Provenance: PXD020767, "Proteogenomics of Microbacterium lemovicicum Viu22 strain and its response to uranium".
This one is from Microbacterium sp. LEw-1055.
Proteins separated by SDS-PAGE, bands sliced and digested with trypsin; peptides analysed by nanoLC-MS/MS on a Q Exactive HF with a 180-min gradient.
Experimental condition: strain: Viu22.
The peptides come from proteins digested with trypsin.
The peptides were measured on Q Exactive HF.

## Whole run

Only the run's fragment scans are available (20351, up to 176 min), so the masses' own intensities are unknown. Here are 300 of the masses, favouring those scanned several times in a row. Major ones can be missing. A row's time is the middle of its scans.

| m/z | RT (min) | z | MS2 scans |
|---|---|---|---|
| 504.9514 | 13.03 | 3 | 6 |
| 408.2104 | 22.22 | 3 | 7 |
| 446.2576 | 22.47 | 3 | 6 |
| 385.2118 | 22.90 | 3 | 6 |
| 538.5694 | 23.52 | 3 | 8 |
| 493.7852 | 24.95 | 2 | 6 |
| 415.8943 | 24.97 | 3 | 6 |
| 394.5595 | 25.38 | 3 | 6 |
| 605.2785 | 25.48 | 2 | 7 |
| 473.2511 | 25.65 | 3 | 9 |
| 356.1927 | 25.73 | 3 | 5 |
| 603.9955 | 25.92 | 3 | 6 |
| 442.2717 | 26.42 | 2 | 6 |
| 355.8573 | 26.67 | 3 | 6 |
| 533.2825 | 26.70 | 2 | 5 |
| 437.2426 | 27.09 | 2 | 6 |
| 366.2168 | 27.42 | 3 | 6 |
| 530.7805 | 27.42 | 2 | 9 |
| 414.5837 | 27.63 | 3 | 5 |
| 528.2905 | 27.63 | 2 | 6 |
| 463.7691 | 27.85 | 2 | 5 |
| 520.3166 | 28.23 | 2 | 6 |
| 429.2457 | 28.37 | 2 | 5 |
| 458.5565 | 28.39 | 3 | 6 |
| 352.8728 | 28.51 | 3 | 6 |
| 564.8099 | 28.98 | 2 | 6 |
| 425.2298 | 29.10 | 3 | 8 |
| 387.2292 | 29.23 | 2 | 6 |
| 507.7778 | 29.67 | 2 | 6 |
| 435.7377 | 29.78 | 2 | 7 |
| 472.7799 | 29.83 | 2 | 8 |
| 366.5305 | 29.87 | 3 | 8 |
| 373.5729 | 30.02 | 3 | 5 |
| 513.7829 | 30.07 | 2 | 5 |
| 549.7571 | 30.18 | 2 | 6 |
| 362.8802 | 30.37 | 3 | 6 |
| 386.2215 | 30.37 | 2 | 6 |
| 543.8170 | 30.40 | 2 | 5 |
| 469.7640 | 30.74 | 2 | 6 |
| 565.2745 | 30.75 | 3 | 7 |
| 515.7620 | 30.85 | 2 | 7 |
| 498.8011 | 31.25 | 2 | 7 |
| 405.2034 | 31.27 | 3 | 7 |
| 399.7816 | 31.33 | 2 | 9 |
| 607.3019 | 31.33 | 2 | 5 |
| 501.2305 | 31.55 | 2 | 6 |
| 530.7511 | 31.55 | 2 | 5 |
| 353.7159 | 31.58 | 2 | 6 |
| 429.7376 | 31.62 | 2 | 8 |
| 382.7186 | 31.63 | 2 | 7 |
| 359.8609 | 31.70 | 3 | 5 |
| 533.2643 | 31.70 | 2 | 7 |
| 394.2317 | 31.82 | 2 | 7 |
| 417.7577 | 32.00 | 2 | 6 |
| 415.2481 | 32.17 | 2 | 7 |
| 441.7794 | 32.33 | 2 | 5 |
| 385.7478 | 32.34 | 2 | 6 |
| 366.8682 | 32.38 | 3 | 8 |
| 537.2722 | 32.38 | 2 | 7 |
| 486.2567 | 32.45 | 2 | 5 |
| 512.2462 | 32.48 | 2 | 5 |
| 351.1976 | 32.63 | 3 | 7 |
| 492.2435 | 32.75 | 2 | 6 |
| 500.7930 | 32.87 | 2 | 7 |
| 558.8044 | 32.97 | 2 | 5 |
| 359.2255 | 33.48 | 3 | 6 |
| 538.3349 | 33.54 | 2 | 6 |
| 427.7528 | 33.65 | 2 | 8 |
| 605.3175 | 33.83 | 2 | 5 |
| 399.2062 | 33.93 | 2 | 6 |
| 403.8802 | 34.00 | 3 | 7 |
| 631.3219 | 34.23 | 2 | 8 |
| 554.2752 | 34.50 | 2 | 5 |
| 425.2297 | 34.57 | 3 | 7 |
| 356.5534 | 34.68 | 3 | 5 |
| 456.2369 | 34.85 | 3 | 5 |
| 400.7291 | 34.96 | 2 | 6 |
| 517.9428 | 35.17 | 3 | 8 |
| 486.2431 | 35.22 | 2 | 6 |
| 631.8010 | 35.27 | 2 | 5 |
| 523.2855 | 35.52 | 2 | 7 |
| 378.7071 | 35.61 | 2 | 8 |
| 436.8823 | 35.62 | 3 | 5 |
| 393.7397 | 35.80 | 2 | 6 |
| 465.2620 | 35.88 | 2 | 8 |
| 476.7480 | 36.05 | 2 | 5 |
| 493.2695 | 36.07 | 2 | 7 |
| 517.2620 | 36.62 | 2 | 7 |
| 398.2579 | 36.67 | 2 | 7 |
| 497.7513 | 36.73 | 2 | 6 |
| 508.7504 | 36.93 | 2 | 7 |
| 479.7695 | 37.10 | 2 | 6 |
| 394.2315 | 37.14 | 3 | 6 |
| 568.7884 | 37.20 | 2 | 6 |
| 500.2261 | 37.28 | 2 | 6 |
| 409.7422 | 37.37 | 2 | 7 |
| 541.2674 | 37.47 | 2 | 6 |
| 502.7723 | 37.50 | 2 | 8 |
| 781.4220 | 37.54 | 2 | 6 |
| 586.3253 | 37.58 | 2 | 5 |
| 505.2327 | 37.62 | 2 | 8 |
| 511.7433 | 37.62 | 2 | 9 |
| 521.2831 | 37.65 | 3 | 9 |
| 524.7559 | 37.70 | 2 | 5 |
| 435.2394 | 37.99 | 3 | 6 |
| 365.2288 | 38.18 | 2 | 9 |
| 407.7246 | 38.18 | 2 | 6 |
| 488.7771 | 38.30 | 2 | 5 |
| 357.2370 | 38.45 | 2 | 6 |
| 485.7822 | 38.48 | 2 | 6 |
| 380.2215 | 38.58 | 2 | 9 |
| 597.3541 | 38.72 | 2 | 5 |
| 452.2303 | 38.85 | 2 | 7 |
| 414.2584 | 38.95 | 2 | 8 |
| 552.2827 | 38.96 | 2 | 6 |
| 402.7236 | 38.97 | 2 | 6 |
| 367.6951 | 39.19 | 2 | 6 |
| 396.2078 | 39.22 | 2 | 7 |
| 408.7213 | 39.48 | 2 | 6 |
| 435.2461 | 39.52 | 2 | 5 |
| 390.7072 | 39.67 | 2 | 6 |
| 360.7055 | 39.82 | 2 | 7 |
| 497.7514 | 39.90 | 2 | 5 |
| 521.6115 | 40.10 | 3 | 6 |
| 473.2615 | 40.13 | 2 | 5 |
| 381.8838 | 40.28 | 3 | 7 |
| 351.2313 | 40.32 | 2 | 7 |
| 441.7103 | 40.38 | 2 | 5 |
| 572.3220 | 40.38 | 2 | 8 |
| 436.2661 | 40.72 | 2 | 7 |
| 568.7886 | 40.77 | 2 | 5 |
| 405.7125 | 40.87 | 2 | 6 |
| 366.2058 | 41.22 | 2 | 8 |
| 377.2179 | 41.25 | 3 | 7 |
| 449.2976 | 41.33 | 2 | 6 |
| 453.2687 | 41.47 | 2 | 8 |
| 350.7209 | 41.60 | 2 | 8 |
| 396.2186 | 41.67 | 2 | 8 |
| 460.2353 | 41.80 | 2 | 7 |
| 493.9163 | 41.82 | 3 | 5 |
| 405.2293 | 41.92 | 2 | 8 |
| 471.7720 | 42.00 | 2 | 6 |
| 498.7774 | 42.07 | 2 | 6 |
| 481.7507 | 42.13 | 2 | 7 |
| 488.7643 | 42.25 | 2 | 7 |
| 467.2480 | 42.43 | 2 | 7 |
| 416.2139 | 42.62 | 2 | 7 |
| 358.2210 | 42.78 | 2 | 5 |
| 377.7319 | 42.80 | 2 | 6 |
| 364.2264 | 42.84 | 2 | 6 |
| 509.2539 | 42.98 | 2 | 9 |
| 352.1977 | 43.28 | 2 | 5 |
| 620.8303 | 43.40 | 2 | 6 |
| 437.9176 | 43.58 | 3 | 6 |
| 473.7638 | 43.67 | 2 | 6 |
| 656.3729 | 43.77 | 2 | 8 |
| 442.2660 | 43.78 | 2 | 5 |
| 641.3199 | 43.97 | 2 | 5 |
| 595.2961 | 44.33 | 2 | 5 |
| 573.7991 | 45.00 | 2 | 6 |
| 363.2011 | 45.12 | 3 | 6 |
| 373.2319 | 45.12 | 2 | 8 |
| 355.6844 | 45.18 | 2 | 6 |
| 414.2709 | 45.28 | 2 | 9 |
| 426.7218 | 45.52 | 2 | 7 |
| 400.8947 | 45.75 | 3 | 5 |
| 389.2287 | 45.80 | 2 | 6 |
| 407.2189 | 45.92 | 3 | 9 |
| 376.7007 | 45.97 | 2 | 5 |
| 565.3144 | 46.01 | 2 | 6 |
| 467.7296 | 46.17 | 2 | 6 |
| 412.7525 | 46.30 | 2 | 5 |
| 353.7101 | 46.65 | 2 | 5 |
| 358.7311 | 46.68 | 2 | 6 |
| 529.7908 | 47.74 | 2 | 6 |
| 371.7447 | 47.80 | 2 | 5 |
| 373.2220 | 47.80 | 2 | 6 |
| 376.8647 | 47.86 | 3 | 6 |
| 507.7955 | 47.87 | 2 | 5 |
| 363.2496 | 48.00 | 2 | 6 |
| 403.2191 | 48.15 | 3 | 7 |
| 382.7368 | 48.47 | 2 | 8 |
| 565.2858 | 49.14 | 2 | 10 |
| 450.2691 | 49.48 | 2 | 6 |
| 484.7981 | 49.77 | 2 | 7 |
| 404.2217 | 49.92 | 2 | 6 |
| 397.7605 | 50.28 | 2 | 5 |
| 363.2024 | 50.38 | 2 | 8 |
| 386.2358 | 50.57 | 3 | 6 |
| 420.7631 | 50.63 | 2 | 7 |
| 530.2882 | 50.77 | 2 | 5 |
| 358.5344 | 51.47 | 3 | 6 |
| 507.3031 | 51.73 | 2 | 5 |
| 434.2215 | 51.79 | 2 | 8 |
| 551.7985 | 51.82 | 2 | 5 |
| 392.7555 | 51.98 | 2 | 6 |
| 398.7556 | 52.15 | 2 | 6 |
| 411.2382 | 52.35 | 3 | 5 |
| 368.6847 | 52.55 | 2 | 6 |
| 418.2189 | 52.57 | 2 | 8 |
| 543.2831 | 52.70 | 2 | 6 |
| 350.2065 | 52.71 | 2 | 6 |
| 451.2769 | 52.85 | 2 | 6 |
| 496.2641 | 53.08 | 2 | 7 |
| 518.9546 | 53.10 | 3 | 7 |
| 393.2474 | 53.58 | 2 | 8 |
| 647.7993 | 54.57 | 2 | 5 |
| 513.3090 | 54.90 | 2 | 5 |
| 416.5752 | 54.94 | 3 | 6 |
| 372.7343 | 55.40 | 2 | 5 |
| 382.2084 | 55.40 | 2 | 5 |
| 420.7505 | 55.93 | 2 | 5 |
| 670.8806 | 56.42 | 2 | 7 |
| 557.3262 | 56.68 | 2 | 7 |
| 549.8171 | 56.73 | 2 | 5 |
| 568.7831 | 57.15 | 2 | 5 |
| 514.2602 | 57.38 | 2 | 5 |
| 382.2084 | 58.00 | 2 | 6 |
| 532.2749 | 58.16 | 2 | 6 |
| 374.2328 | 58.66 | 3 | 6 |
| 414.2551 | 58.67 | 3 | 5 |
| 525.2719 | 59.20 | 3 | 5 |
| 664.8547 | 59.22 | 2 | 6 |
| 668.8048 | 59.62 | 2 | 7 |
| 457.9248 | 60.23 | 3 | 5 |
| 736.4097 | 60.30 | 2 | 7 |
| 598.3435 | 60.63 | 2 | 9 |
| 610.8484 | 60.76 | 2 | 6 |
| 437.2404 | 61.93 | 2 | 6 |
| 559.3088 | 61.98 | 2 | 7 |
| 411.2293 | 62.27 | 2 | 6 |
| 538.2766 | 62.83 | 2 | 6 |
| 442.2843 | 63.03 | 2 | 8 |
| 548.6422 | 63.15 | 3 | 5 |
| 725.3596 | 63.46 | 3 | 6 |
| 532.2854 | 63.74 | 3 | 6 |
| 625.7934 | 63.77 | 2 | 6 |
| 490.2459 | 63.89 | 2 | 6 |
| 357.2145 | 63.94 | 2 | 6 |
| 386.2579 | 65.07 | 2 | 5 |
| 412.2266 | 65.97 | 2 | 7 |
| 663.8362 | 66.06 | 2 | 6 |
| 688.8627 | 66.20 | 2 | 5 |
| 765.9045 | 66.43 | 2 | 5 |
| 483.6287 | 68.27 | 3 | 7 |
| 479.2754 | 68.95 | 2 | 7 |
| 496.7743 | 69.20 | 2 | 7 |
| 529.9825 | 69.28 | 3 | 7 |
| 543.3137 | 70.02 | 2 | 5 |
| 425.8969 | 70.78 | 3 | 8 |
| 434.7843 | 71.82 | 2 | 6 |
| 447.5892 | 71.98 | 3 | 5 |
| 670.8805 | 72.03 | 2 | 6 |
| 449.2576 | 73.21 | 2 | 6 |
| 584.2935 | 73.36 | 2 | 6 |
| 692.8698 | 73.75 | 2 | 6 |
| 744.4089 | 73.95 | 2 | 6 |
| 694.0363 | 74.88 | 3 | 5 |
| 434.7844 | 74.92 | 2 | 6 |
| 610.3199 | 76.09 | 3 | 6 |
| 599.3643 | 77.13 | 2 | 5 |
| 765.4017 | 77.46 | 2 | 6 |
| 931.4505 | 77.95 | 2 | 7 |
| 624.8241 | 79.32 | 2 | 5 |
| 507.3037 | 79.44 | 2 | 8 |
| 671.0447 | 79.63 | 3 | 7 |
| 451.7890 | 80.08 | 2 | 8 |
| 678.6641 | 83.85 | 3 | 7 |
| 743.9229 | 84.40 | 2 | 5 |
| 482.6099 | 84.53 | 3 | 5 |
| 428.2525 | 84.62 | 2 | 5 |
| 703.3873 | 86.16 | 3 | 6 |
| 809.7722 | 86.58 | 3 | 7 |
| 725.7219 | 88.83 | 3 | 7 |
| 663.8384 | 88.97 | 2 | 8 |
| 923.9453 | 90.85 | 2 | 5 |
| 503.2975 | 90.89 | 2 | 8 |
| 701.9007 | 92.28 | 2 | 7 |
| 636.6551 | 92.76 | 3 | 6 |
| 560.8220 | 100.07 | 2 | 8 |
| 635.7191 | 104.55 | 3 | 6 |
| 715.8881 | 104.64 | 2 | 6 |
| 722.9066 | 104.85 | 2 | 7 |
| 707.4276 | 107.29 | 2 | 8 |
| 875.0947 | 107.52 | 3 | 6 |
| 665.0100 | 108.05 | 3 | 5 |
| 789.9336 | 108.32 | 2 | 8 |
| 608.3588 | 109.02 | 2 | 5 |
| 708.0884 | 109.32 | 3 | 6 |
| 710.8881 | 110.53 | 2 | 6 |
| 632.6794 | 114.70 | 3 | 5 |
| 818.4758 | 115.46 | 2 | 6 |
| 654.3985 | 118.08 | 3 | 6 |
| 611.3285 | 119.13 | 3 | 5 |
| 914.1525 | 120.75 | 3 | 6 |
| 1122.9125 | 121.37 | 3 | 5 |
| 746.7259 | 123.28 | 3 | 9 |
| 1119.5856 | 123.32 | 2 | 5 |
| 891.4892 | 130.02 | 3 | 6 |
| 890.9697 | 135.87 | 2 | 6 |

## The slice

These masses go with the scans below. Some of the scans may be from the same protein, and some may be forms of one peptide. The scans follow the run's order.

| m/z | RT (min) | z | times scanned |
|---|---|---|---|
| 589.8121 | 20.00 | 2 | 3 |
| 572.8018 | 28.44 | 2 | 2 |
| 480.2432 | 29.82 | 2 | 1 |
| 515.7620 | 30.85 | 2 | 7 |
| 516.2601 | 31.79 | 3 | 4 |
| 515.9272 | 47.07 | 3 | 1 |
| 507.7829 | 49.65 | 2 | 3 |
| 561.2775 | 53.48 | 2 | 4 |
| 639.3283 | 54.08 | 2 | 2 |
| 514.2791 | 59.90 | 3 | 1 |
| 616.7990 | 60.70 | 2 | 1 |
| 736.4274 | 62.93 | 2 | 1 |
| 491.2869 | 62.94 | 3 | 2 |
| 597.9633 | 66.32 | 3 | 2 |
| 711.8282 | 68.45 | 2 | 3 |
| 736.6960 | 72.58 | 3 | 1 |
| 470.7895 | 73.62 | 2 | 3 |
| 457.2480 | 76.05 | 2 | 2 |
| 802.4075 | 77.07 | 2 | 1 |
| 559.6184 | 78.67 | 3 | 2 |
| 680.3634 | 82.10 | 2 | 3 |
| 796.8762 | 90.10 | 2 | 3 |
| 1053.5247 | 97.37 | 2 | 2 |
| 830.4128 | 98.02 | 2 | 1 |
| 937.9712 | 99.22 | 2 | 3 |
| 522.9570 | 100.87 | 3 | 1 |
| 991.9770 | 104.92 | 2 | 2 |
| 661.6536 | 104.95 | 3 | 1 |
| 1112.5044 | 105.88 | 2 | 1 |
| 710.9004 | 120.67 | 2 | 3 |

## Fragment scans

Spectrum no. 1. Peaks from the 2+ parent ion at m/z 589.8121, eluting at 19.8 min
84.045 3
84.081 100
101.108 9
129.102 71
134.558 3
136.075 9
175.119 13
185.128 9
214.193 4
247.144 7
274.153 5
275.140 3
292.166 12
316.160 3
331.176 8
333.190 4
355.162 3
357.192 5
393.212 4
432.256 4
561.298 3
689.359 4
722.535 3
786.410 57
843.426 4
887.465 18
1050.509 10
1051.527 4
Ion assignments: 175.119 is y1 +R | 333.190 is y3 +SA | 432.256 is y4 +V | 561.298 is y5 +E | 689.359 is y6 +Q | 786.410 is y7 +P | 887.465 is y8 +T | 1050.509 is y9 +Y | 292.166 is b2 +KY | 393.212 is b3 +T | 316.160 is y3-NH3 | 274.153 is b2-H2O | 275.140 is b2-NH3 | 101.108 is a1 | 355.162 is int(PQE) | 84.045 is immonium E-H2O | 84.081 is immonium K-NH3 | 136.075 is immonium Y
Likeliest peptide: KYTPQEVSAR
Reliability: very high, 99%
Lower-ranked matches: n/a

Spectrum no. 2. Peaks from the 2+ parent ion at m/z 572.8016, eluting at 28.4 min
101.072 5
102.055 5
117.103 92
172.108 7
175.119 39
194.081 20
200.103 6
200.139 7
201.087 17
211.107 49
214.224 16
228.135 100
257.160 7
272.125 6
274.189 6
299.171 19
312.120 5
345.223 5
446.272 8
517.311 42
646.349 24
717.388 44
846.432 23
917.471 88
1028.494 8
Ion assignments: 175.119 is y1 +R | 274.189 is y2 +V | 345.223 is y3 +A | 446.272 is y4 +T | 517.311 is y5 +A | 646.349 is y6 +E | 717.388 is y7 +A | 846.432 is y8 +E | 917.471 is y9 +A | 228.135 is b2 +VQ | 299.171 is b3 +A | 257.160 is y2-NH3 | 1028.494 is y10-NH3 | 211.107 is b2-NH3 | 200.139 is a2 | 172.108 is int(QA-CO) | 200.103 is int(QA) | 201.087 is int(AE) | 272.125 is int(AEA) | 101.072 is immonium Q | 102.055 is immonium E
Likeliest peptide: VQAEAEATAVR
Reliability: very high, 99%
Lower-ranked matches: n/a

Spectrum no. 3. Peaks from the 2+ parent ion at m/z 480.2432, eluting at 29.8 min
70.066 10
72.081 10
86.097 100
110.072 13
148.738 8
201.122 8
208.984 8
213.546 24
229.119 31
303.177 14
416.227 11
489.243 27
Ion assignments: 303.177 is y2 +QR | 489.243 is y4 +GE | 229.119 is b2 +LD | 201.122 is a2 | 86.097 is immonium L/I
Likeliest peptide: LDEIGEQR
Reliability: high, 90%
Lower-ranked matches: n/a

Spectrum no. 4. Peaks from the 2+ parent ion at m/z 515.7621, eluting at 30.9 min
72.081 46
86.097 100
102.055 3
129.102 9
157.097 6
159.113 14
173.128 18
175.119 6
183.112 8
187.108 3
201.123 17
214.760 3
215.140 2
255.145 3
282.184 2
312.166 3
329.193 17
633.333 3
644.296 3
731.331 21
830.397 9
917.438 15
Ion assignments: 175.119 is y1 +R | 329.193 is y3 +GP | 644.296 is y6 +EGE | 731.331 is y7 +S | 830.397 is y8 +V | 917.438 is y9 +S | 201.123 is b2 +IS | 255.145 is y2-NH3 | 312.166 is y3-NH3 | 183.112 is b2-H2O | 282.184 is b3-H2O | 173.128 is a2 | 159.113 is int(SV-CO) | 187.108 is int(SV) | 72.081 is immonium V | 86.097 is immonium L/I | 102.055 is immonium E
Likeliest peptide: ISVSEGEGPR
Reliability: very high, 99%
Lower-ranked matches: n/a

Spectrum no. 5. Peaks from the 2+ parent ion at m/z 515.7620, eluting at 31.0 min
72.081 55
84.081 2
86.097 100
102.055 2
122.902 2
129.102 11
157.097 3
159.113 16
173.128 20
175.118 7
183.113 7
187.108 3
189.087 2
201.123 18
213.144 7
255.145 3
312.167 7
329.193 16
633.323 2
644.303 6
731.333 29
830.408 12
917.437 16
The same precursor as scan 4 and at about the same time. Shared peaks include scan 4's b2, y1, y3, y6, y7, y8 and y9.
Ion assignments: 175.118 is y1 +R | 329.193 is y3 +GP | 644.303 is y6 +EGE | 731.333 is y7 +S | 830.408 is y8 +V | 917.437 is y9 +S | 201.123 is b2 +IS | 255.145 is y2-NH3 | 312.167 is y3-NH3 | 183.113 is b2-H2O | 173.128 is a2 | 159.113 is int(SV-CO) | 187.108 is int(SV) | 72.081 is immonium V | 86.097 is immonium L/I | 102.055 is immonium E
Likeliest peptide: ISVSEGEGPR
Reliability: very high, 99%
Lower-ranked matches: n/a

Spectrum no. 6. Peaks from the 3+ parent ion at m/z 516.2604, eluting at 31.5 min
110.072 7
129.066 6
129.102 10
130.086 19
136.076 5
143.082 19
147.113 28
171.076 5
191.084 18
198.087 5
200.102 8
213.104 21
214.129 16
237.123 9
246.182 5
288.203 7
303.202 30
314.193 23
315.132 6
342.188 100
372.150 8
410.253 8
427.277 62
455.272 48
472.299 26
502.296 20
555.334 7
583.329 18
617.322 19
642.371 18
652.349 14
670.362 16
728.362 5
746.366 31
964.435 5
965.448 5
Ion assignments: 147.113 is y1 +K | 246.182 is y2 +V | 303.202 is y3 +G | 502.296 is y5 +AQ | 617.322 is y6 +D | 746.366 is y7 +E | 964.435 is y9 +SM | 214.129 is b2 +RG | 342.188 is b3 +Q | 455.272 is b4 +I | 583.329 is b5 +Q | 670.362 is b6 +S | 129.102 is y1-H2O | 130.086 is y1-NH3 | 728.362 is y7-H2O | 652.349 is b6-H2O | 314.193 is a3 | 427.277 is a4 | 555.334 is a5 | 642.371 is a6 | 200.102 is int(AQ) | 372.150 is int(DAQG)
Likeliest peptide: RGQIQSMEDAQGVK
Reliability: very high, 99%
Lower-ranked matches: n/a

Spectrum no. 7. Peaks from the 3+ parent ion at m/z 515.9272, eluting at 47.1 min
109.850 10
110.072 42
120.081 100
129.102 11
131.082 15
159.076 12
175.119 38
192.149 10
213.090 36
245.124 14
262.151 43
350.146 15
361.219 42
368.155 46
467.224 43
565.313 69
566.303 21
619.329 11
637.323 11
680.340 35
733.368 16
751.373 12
Ion assignments: 175.119 is y1 +R | 262.151 is y2 +S | 361.219 is y3 +V | 565.313 is y5 +GF | 680.340 is y6 +D | 751.373 is y7 +A | 368.155 is b3 +ETH | 467.224 is b4 +V | 245.124 is y2-NH3 | 733.368 is y7-H2O | 213.090 is b2-H2O | 350.146 is b3-H2O | 131.082 is int(AS-CO) | 159.076 is int(AS) | 110.072 is immonium H | 120.081 is immonium F
Likeliest peptide: ETHVVAASADGFVSR
Reliability: very high, 99%
Lower-ranked matches: n/a

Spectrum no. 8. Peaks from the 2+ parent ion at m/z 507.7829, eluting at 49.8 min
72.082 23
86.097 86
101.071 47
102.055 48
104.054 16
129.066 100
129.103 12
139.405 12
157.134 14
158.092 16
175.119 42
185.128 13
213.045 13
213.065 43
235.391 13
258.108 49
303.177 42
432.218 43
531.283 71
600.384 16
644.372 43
Ion assignments: 175.119 is y1 +R | 303.177 is y3 +GA | 432.218 is y4 +E | 531.283 is y5 +V | 644.372 is y6 +I | 129.066 is b2 +GA | 258.108 is b3 +E | 158.092 is y1-NH3 | 101.071 is a2 | 72.082 is immonium V | 86.097 is immonium L/I | 102.055 is immonium E
Likeliest peptide: GAELIVEGAR
Reliability: very high, 99%
Lower-ranked matches: n/a

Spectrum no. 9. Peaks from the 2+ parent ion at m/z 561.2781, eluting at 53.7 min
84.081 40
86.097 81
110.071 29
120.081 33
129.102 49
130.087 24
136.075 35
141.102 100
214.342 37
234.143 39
Ion assignments: 234.143 is y2 +SK | 129.102 is y1-H2O | 130.087 is y1-NH3 | 84.081 is immonium K-NH3 | 86.097 is immonium L/I
Likeliest peptide: KWLDTDESK
Reliability: low, 60%
Lower-ranked matches: other (low, 40%)
Source protein: DNA-binding protein (DC432_11815, A0A2T7WBX3, Microbacterium testaceum), if the peptide is right

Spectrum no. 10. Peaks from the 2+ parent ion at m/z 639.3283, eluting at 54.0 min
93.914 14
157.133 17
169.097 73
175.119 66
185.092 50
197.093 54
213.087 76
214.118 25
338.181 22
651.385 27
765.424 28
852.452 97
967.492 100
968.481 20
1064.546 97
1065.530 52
Ion assignments: 175.119 is y1 +R | 338.181 is y2 +Y | 651.385 is y5 +SLL | 765.424 is y6 +N | 852.452 is y7 +S | 967.492 is y8 +D | 1064.546 is y9 +P | 214.118 is b2 +VN | 197.093 is b2-NH3 | 185.092 is int(PD-CO) | 213.087 is int(PD)
Likeliest peptide: VNPDSNSLLYR
Reliability: very high, 99%
Lower-ranked matches: n/a

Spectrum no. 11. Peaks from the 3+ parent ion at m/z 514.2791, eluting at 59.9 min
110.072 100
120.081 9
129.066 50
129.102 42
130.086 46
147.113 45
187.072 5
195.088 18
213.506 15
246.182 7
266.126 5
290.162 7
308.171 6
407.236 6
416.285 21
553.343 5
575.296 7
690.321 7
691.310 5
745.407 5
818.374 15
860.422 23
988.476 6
Ion assignments: 147.113 is y1 +K | 246.182 is y2 +V | 416.285 is y4 +GL | 553.343 is y5 +H | 129.066 is b2 +GA | 818.374 is b8 | 988.476 is b10 +VA | 129.102 is y1-H2O | 130.086 is y1-NH3 | 187.072 is int(AD) | 195.088 is int(HG) | 266.126 is int(AHG) | 308.171 is int(VAH) | 407.236 is int(HGLV) | 110.072 is immonium H | 120.081 is immonium F
Likeliest peptide: GADGFRVDVAHGLVK
Reliability: high, 90%
Lower-ranked matches: n/a

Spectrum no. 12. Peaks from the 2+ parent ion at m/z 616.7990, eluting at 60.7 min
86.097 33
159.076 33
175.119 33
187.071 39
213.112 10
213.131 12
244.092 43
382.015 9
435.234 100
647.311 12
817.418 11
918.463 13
Ion assignments: 175.119 is y1 +R | 435.234 is y3 +PY | 647.311 is y5 +PD | 817.418 is y7 +GL | 918.463 is y8 +T | 187.071 is b2 +DA | 244.092 is b3 +G | 159.076 is a2 | 86.097 is immonium L/I
Likeliest peptide: DAGATGLPDPYR
Reliability: very high, 99%
Lower-ranked matches: n/a

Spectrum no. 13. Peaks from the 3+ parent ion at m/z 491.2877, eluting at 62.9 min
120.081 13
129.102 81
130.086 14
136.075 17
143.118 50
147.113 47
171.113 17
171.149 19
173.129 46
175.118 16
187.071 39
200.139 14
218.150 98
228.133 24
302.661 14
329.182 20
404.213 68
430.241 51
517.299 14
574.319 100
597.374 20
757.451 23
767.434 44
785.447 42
Ion assignments: 147.113 is y1 +K | 218.150 is y2 +A | 404.213 is y4 +GE | 517.299 is y5 +L | 574.319 is y6 +G | 597.374 is b5 | 785.447 is b7 +TS | 129.102 is y1-H2O | 130.086 is y1-NH3 | 200.139 is y2-H2O | 329.182 is y3-H2O | 767.434 is b7-H2O | 171.149 is a2 | 143.118 is int(LG-CO) | 171.113 is int(LG) | 187.071 is int(GE) | 228.133 is int(GLG)
Likeliest peptide: VVRELTSLGLGEAK
Reliability: very high, 99%
Lower-ranked matches: n/a
Source protein: Large ribosomal subunit protein bL12 (rplL, A0A2T7WX13, Microbacterium testaceum)

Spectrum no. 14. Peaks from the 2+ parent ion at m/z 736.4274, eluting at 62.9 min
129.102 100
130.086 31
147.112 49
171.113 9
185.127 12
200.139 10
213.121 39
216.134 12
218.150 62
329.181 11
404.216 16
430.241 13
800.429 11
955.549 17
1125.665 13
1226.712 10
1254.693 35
Same neutral mass as scan 13, in a different charge state and at about the same time. The peaks in common include that scan's y1, y2 and y4.
Ion assignments: 147.112 is y1 +K | 218.150 is y2 +A | 404.216 is y4 +GE | 955.549 is b9 | 1125.665 is b11 +LG | 1254.693 is b12 +E | 129.102 is y1-H2O | 130.086 is y1-NH3 | 200.139 is y2-H2O | 329.181 is y3-H2O | 1226.712 is a12 | 171.113 is int(LG)
Likeliest peptide: VVRELTSLGLGEAK
Reliability: high, 90%
Lower-ranked matches: n/a
Source protein: Large ribosomal subunit protein bL12 (rplL, A0A2T7WX13, Microbacterium testaceum)

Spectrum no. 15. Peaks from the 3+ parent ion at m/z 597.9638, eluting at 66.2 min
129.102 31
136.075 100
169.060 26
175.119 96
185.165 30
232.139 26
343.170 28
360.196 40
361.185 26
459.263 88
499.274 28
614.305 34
Ion assignments: 175.119 is y1 +R | 360.196 is y3 +AN | 459.263 is y4 +V | 499.274 is b4 | 614.305 is b5 +D | 343.170 is y3-NH3 | 136.075 is immonium Y
Likeliest peptide: RGWVDGQEEYLVANR
Reliability: high, 90%
Lower-ranked matches: n/a

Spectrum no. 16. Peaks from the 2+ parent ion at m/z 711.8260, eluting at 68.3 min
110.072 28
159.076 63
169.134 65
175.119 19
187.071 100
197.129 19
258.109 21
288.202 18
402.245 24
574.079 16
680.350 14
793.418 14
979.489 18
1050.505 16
Ion assignments: 175.119 is y1 +R | 402.245 is y4 +AGV | 793.418 is y7 +LYD | 979.489 is y9 +DA | 1050.505 is y10 +A | 187.071 is b2 +DA | 258.109 is b3 +A | 159.076 is a2
Likeliest peptide: DAADADALYDAGVR
Reliability: very high, 99%
Lower-ranked matches: n/a

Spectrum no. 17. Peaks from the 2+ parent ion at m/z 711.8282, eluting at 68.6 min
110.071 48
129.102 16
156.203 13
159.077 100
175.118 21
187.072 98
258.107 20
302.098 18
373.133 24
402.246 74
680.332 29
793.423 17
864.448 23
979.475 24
The same precursor as scan 16 and at about the same time. The peaks in common include that scan's b2, b3, y1, y4, y7 and y9.
Ion assignments: 175.118 is y1 +R | 402.246 is y4 +AGV | 680.332 is y6 +YD | 793.423 is y7 +L | 864.448 is y8 +A | 979.475 is y9 +D | 187.072 is b2 +DA | 258.107 is b3 +A | 373.133 is b4 +D | 159.077 is a2 | 302.098 is int(DAD)
Likeliest peptide: DAADADALYDAGVR
Reliability: very high, 99%
Lower-ranked matches: n/a

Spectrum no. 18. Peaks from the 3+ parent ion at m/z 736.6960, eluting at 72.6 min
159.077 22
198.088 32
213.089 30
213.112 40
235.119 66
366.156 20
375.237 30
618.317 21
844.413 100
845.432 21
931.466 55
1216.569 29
Ion assignments: 375.237 is y3 +ISR | 618.317 is y5 +QD | 844.413 is y7 +PE | 931.466 is y8 +S | 1216.569 is y11 +AVD | 159.077 is b2 +AS | 198.088 is b3-H2O | 235.119 is int(PH) | 366.156 is int(MPH)
Likeliest peptide: ASGANMPHLIAVDSPEQDISR
Reliability: high, 90%
Lower-ranked matches: n/a

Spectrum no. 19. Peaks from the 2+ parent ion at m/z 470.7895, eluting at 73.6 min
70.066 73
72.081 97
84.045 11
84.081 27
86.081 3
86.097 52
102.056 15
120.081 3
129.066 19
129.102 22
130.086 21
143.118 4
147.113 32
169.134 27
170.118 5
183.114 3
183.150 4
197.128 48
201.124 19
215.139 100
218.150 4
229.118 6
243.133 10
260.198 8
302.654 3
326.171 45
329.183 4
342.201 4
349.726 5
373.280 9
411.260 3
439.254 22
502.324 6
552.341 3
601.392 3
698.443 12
Ion assignments: 147.113 is y1 +K | 260.198 is y2 +L | 373.280 is y3 +I | 502.324 is y4 +E | 601.392 is y5 +V | 698.443 is y6 +P | 349.726 is y6^2+ | 243.133 is b2 +EI | 439.254 is b4 +PV | 129.102 is y1-H2O | 130.086 is y1-NH3 | 102.056 is a1 | 215.139 is a2 | 411.260 is a4 | 169.134 is int(PV-CO) | 197.128 is int(PV) | 201.124 is int(VE-CO) | 229.118 is int(VE) | 326.171 is int(PVE) | 342.201 is int(VEI) | 552.341 is int(PVEIL) | 70.066 is immonium P | 72.081 is immonium V | 84.045 is immonium E-H2O | 84.081 is immonium K-NH3 | 86.097 is immonium L/I
Likeliest peptide: EIPVEILK
Reliability: very high, 99%
Lower-ranked matches: n/a

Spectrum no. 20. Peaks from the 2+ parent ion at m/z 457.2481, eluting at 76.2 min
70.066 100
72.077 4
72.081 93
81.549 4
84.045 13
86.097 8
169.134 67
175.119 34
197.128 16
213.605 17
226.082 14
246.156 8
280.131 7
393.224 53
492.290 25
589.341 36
Ion assignments: 175.119 is y1 +R | 246.156 is y2 +A | 393.224 is y3 +F | 492.290 is y4 +V | 589.341 is y5 +P | 226.082 is b2 +[-17.0265]-QN | 84.045 is a1 | 169.134 is int(VP-CO) | 197.128 is int(VP) | 70.066 is immonium P | 72.081 is immonium V
Likeliest peptide: [-17.0265]-QNVPVFAR
Reliability: very high, 99%
Lower-ranked matches: n/a

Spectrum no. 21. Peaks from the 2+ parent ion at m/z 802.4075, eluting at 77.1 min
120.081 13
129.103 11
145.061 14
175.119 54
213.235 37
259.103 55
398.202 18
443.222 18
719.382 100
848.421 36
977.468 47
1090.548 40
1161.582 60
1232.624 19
Ion assignments: 175.119 is y1 +R | 719.382 is y7 | 848.421 is y8 +E | 977.468 is y9 +E | 1090.548 is y10 +L | 1161.582 is y11 +A | 1232.624 is y12 +A | 145.061 is b2 +SG | 259.103 is b3 +N | 443.222 is b5 +LA | 398.202 is int(PGTAA) | 120.081 is immonium F
Likeliest peptide: SGNLAALEEPGTAAFR
Reliability: very high, 99%
Lower-ranked matches: n/a

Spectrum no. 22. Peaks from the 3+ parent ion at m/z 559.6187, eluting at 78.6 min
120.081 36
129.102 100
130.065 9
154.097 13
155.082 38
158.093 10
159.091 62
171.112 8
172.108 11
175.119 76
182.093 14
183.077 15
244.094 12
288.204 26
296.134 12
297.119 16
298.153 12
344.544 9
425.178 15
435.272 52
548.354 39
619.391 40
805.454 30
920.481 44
Ion assignments: 175.119 is y1 +R | 288.204 is y2 +L | 435.272 is y3 +F | 548.354 is y4 +L | 619.391 is y5 +A | 805.454 is y7 +GE | 920.481 is y8 +D | 158.093 is y1-NH3 | 182.093 is b2-H2O | 183.077 is b2-NH3 | 296.134 is b3-H2O | 297.119 is b3-NH3 | 425.178 is b4-H2O | 172.108 is a2 | 244.094 is int(NE) | 120.081 is immonium F | 159.091 is immonium W
Likeliest peptide: QANEWKDGEALFLR
Reliability: very high, 99%
Lower-ranked matches: n/a
Source protein: Single-stranded DNA-binding protein (MTE01_19330, A0A4Y3QNA6, Microbacterium testaceum)

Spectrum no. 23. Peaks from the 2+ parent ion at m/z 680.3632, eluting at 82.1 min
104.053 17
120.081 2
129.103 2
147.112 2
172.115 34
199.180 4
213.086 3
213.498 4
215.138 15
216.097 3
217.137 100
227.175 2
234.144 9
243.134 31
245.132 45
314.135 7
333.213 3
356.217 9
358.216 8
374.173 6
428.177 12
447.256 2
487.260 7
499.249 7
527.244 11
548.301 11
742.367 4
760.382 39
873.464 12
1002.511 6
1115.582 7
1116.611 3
Ion assignments: 147.112 is y1 +K | 234.144 is y2 +S | 333.213 is y3 +V | 447.256 is y4 +N | 548.301 is y5 +T | 760.382 is y7 +PD | 873.464 is y8 +L | 1002.511 is y9 +E | 1115.582 is y10 +I | 245.132 is b2 +MI | 358.216 is b3 +I | 487.260 is b4 +E | 129.103 is y1-H2O | 742.367 is y7-H2O | 217.137 is a2 | 199.180 is int(II-CO) | 213.086 is int(PD) | 215.138 is int(IE-CO) | 216.097 is int(TN) | 227.175 is int(II) | 243.134 is int(IE) | 314.135 is int(PDT) | 356.217 is int(IIE) | 428.177 is int(PDTN) | 527.244 is int(PDTNV) | 104.053 is immonium M
Likeliest peptide: MIIELPDTNVSK
Reliability: very high, 99%
Lower-ranked matches: n/a

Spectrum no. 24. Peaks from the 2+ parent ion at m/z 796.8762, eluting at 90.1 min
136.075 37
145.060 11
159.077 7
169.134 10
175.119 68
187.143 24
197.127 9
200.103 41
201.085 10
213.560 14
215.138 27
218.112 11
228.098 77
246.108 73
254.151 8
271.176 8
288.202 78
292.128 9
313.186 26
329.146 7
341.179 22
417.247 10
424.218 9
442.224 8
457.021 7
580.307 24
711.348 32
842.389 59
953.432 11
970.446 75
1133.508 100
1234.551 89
Ion assignments: 175.119 is y1 +R | 288.202 is y2 +L | 417.247 is y3 +E | 580.307 is y4 +Y | 711.348 is y5 +M | 842.389 is y6 +M | 970.446 is y7 +Q | 1133.508 is y8 +Y | 1234.551 is y9 +T | 145.060 is b2 +SG | 246.108 is b3 +T | 271.176 is y2-NH3 | 228.098 is b3-H2O | 341.179 is b4-H2O | 442.224 is b5-H2O | 218.112 is a3 | 159.077 is int(GT) | 187.143 is int(TL-CO) | 197.127 is int(TL-H2O) | 215.138 is int(TL) | 292.128 is int(YQ) | 136.075 is immonium Y
Likeliest peptide: SGTLTYQMMYELR
Reliability: very high, 98%
Lower-ranked matches: n/a

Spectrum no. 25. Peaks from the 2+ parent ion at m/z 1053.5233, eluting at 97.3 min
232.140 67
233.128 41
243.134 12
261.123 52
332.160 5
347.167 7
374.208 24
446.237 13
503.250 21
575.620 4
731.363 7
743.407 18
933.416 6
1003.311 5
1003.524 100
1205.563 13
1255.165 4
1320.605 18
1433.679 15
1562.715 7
Ion assignments: 232.140 is y2 +GR | 347.167 is y3 +D | 446.237 is y4 +V | 743.407 is y7 +PTV | 1003.524 is y9 +PY | 1205.563 is y11 +SD | 1320.605 is y12 +D | 1433.679 is y13 +L | 1562.715 is y14 +E | 233.128 is int(PY-CO) | 243.134 is int(LE) | 261.123 is int(PY) | 332.160 is int(APY) | 374.208 is int(PYL) | 503.250 is int(PYLE) | 731.363 is int(PYLELD)
Likeliest peptide: VAPYLELDSDPYPTVVDGR
Reliability: very high, 99%
Lower-ranked matches: n/a

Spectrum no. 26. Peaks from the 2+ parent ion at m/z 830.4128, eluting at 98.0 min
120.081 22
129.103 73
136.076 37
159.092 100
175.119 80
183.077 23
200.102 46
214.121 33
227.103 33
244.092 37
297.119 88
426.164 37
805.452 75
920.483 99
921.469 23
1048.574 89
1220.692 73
Compared with scan 22, the neutral mass is about 17.02 Da lighter. The peaks in common include scan 22's y1, y7 and y8.
Ion assignments: 175.119 is y1 +R | 805.452 is y7 | 920.483 is y8 +D | 1048.574 is y9 +K | 183.077 is b2 +[-17.0265]-QA | 297.119 is b3 +N | 426.164 is b4 +E | 244.092 is int(NE) | 120.081 is immonium F | 159.092 is immonium W
Likeliest peptide: [-17.0265]-QANEWKDGEALFLR
Reliability: very high, 99%
Lower-ranked matches: n/a
Source protein: Single-stranded DNA-binding protein (MTE01_19330, A0A4Y3QNA6, Microbacterium testaceum)

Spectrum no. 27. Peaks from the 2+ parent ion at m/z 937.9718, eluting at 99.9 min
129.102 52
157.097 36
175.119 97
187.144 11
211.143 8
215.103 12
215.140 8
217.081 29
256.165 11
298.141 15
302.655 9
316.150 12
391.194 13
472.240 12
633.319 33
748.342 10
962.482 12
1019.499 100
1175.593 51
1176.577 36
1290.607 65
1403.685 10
Ion assignments: 175.119 is y1 +R | 391.194 is y3 +TD | 633.319 is y5 +EI | 748.342 is y6 +D | 962.482 is y8 +TL | 1019.499 is y9 +G | 1175.593 is y11 +GV | 1290.607 is y12 +D | 1403.685 is y13 +I | 157.097 is b2 +GV | 256.165 is b3 +V | 472.240 is b5 +DT | 129.102 is a2 | 187.144 is int(TI-CO) | 215.103 is int(VD) | 215.140 is int(TI) | 217.081 is int(DT) | 298.141 is int(VDT-H2O) | 316.150 is int(VDT)
Likeliest peptide: GVVDTIDGVGTLDEITDR
Reliability: very high, 99%
Lower-ranked matches: n/a

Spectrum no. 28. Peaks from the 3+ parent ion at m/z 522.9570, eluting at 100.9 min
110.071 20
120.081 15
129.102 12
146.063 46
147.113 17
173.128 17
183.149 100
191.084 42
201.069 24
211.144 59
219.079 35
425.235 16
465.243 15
Ion assignments: 147.113 is y1 +K | 219.079 is b2 +MS | 129.102 is y1-H2O | 201.069 is b2-H2O | 191.084 is a2 | 465.243 is int(VDLH) | 110.071 is immonium H
Likeliest peptide: MSLPLVDLHVDLSK
Reliability: low, 60%
Lower-ranked matches: other (low, 40%)

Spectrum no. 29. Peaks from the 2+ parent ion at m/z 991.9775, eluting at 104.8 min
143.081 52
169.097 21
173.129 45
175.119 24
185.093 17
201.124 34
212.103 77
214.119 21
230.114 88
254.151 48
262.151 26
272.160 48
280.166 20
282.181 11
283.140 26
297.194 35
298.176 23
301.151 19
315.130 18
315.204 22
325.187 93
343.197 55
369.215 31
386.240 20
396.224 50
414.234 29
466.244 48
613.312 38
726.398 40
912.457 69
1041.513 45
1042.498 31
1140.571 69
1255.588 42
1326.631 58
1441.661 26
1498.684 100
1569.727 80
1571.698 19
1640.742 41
Ion assignments: 175.119 is y1 +R | 262.151 is y2 +S | 466.244 is y4 +GF | 613.312 is y5 +F | 726.398 is y6 +L | 912.457 is y8 +GE | 1041.513 is y9 +E | 1140.571 is y10 +V | 1255.588 is y11 +D | 1326.631 is y12 +A | 1441.661 is y13 +D | 1498.684 is y14 +G | 1569.727 is y15 +A | 1640.742 is y16 +A | 143.081 is b2 +AA | 230.114 is b3 +S | 343.197 is b4 +L | 414.234 is b5 +A | 212.103 is b3-H2O | 325.187 is b4-H2O | 396.224 is b5-H2O | 315.204 is a4 | 386.240 is a5 | 173.129 is int(SL-CO) | 201.124 is int(SL) | 254.151 is int(ASL-H2O) | 272.160 is int(ASL) | 315.130 is int(AAGD)
Likeliest peptide: AASLAAGDADVEGELFGFSR
Reliability: very high, 99%
Lower-ranked matches: n/a

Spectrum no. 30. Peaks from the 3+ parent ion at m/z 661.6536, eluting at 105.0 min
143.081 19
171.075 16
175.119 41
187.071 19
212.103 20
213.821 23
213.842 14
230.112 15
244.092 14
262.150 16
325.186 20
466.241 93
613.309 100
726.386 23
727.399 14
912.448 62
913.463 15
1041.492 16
The same neutral mass as scan 29, at another charge and at about the same time. The peaks in common include scan 29's b3, y1, y2, y4, y5, y6, y8 and y9.
Ion assignments: 175.119 is y1 +R | 262.150 is y2 +S | 466.241 is y4 +GF | 613.309 is y5 +F | 726.386 is y6 +L | 912.448 is y8 +GE | 1041.492 is y9 +E | 143.081 is b2 +AA | 230.112 is b3 +S | 212.103 is b3-H2O | 325.186 is b4-H2O | 187.071 is int(DA) | 244.092 is int(AGD)
Likeliest peptide: AASLAAGDADVEGELFGFSR
Reliability: high, 90%
Lower-ranked matches: n/a

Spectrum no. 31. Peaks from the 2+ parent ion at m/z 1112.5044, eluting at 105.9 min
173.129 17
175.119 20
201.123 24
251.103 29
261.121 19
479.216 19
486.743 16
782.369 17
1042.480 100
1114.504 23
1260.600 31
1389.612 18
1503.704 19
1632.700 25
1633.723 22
Ion assignments: 175.119 is y1 +R | 782.369 is y6 | 1042.480 is y8 +PY | 1260.600 is y10 +FA | 1389.612 is y11 +E | 1503.704 is y12 +N | 1632.700 is y13 +E | 251.103 is b2 +YS | 479.216 is b4 +ID | 173.129 is int(SI-CO) | 201.123 is int(SI)
Likeliest peptide: YSIDIENEFAPYYVESER
Reliability: very high, 99%
Lower-ranked matches: n/a

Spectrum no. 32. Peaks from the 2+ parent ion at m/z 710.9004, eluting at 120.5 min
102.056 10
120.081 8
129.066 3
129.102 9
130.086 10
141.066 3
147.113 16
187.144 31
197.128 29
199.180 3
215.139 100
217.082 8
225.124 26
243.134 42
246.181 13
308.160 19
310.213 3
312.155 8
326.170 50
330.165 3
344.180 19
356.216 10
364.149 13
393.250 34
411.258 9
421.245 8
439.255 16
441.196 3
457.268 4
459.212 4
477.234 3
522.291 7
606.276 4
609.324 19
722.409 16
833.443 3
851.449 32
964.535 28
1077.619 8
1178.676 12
Ion assignments: 147.113 is y1 +K | 246.181 is y2 +V | 393.250 is y3 +F | 522.291 is y4 +E | 609.324 is y5 +S | 722.409 is y6 +L | 851.449 is y7 +E | 964.535 is y8 +I | 1077.619 is y9 +L | 1178.676 is y10 +T | 243.134 is b2 +EL | 344.180 is b3 +T | 457.268 is b4 +L | 129.102 is y1-H2O | 130.086 is y1-NH3 | 833.443 is y7-H2O | 225.124 is b2-H2O | 326.170 is b3-H2O | 439.255 is b4-H2O | 102.056 is a1 | 215.139 is a2 | 217.082 is int(SE) | 312.155 is int(ELS-H2O) | 330.165 is int(ELS) | 356.216 is int(LIE) | 364.149 is int(SEF) | 477.234 is int(LSEF) | 120.081 is immonium F
Likeliest peptide: ELTLIELSEFVK
Reliability: very high, 99%
Lower-ranked matches: n/a
Source protein: Large ribosomal subunit protein bL12 (rplL, A0A2T7WX13, Microbacterium testaceum)

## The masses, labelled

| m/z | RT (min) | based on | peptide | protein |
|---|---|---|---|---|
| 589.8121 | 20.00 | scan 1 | KYTPQEVSAR | - |
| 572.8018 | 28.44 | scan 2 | VQAEAEATAVR | - |
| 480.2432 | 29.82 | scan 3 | LDEIGEQR | - |
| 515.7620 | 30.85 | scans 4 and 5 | ISVSEGEGPR | - |
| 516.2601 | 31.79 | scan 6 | RGQIQSMEDAQGVK | - |
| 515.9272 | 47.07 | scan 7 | ETHVVAASADGFVSR | - |
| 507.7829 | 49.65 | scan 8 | GAELIVEGAR | - |
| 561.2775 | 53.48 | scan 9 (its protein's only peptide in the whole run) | KWLDTDESK (uncertain) | DNA-binding protein (A0A2T7WBX3), if the peptide is right (rests on one peptide) |
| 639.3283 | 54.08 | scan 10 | VNPDSNSLLYR | - |
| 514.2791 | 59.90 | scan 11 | GADGFRVDVAHGLVK | - |
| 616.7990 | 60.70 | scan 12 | DAGATGLPDPYR | - |
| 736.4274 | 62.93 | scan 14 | VVRELTSLGLGEAK | rplL |
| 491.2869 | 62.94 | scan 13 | VVRELTSLGLGEAK | rplL |
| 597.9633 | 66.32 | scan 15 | RGWVDGQEEYLVANR | - |
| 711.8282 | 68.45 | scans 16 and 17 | DAADADALYDAGVR | - |
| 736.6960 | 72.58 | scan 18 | ASGANMPHLIAVDSPEQDISR | - |
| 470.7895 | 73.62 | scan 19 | EIPVEILK | - |
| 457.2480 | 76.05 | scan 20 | [-17.0265]-QNVPVFAR | - |
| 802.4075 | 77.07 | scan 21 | SGNLAALEEPGTAAFR | - |
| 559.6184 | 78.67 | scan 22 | QANEWKDGEALFLR | Single-stranded DNA-binding protein (A0A4Y3QNA6) |
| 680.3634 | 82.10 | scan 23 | MIIELPDTNVSK | - |
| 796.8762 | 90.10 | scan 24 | SGTLTYQMMYELR | - |
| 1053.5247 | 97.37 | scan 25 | VAPYLELDSDPYPTVVDGR | - |
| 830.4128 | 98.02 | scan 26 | [-17.0265]-QANEWKDGEALFLR | Single-stranded DNA-binding protein (A0A4Y3QNA6) |
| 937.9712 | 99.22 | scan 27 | GVVDTIDGVGTLDEITDR | - |
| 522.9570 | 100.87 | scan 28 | MSLPLVDLHVDLSK (uncertain) | - |
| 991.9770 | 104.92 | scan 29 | AASLAAGDADVEGELFGFSR | - |
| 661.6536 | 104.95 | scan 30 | AASLAAGDADVEGELFGFSR | - |
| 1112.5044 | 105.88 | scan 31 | YSIDIENEFAPYYVESER | - |
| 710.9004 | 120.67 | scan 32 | ELTLIELSEFVK | rplL |

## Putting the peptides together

- Scans 13, 14 and 32: 2 peptides of Large ribosomal subunit protein bL12 (rplL, A0A2T7WX13, Microbacterium testaceum). These scans cover residues 15-26 and 79-92 of its 128 residues.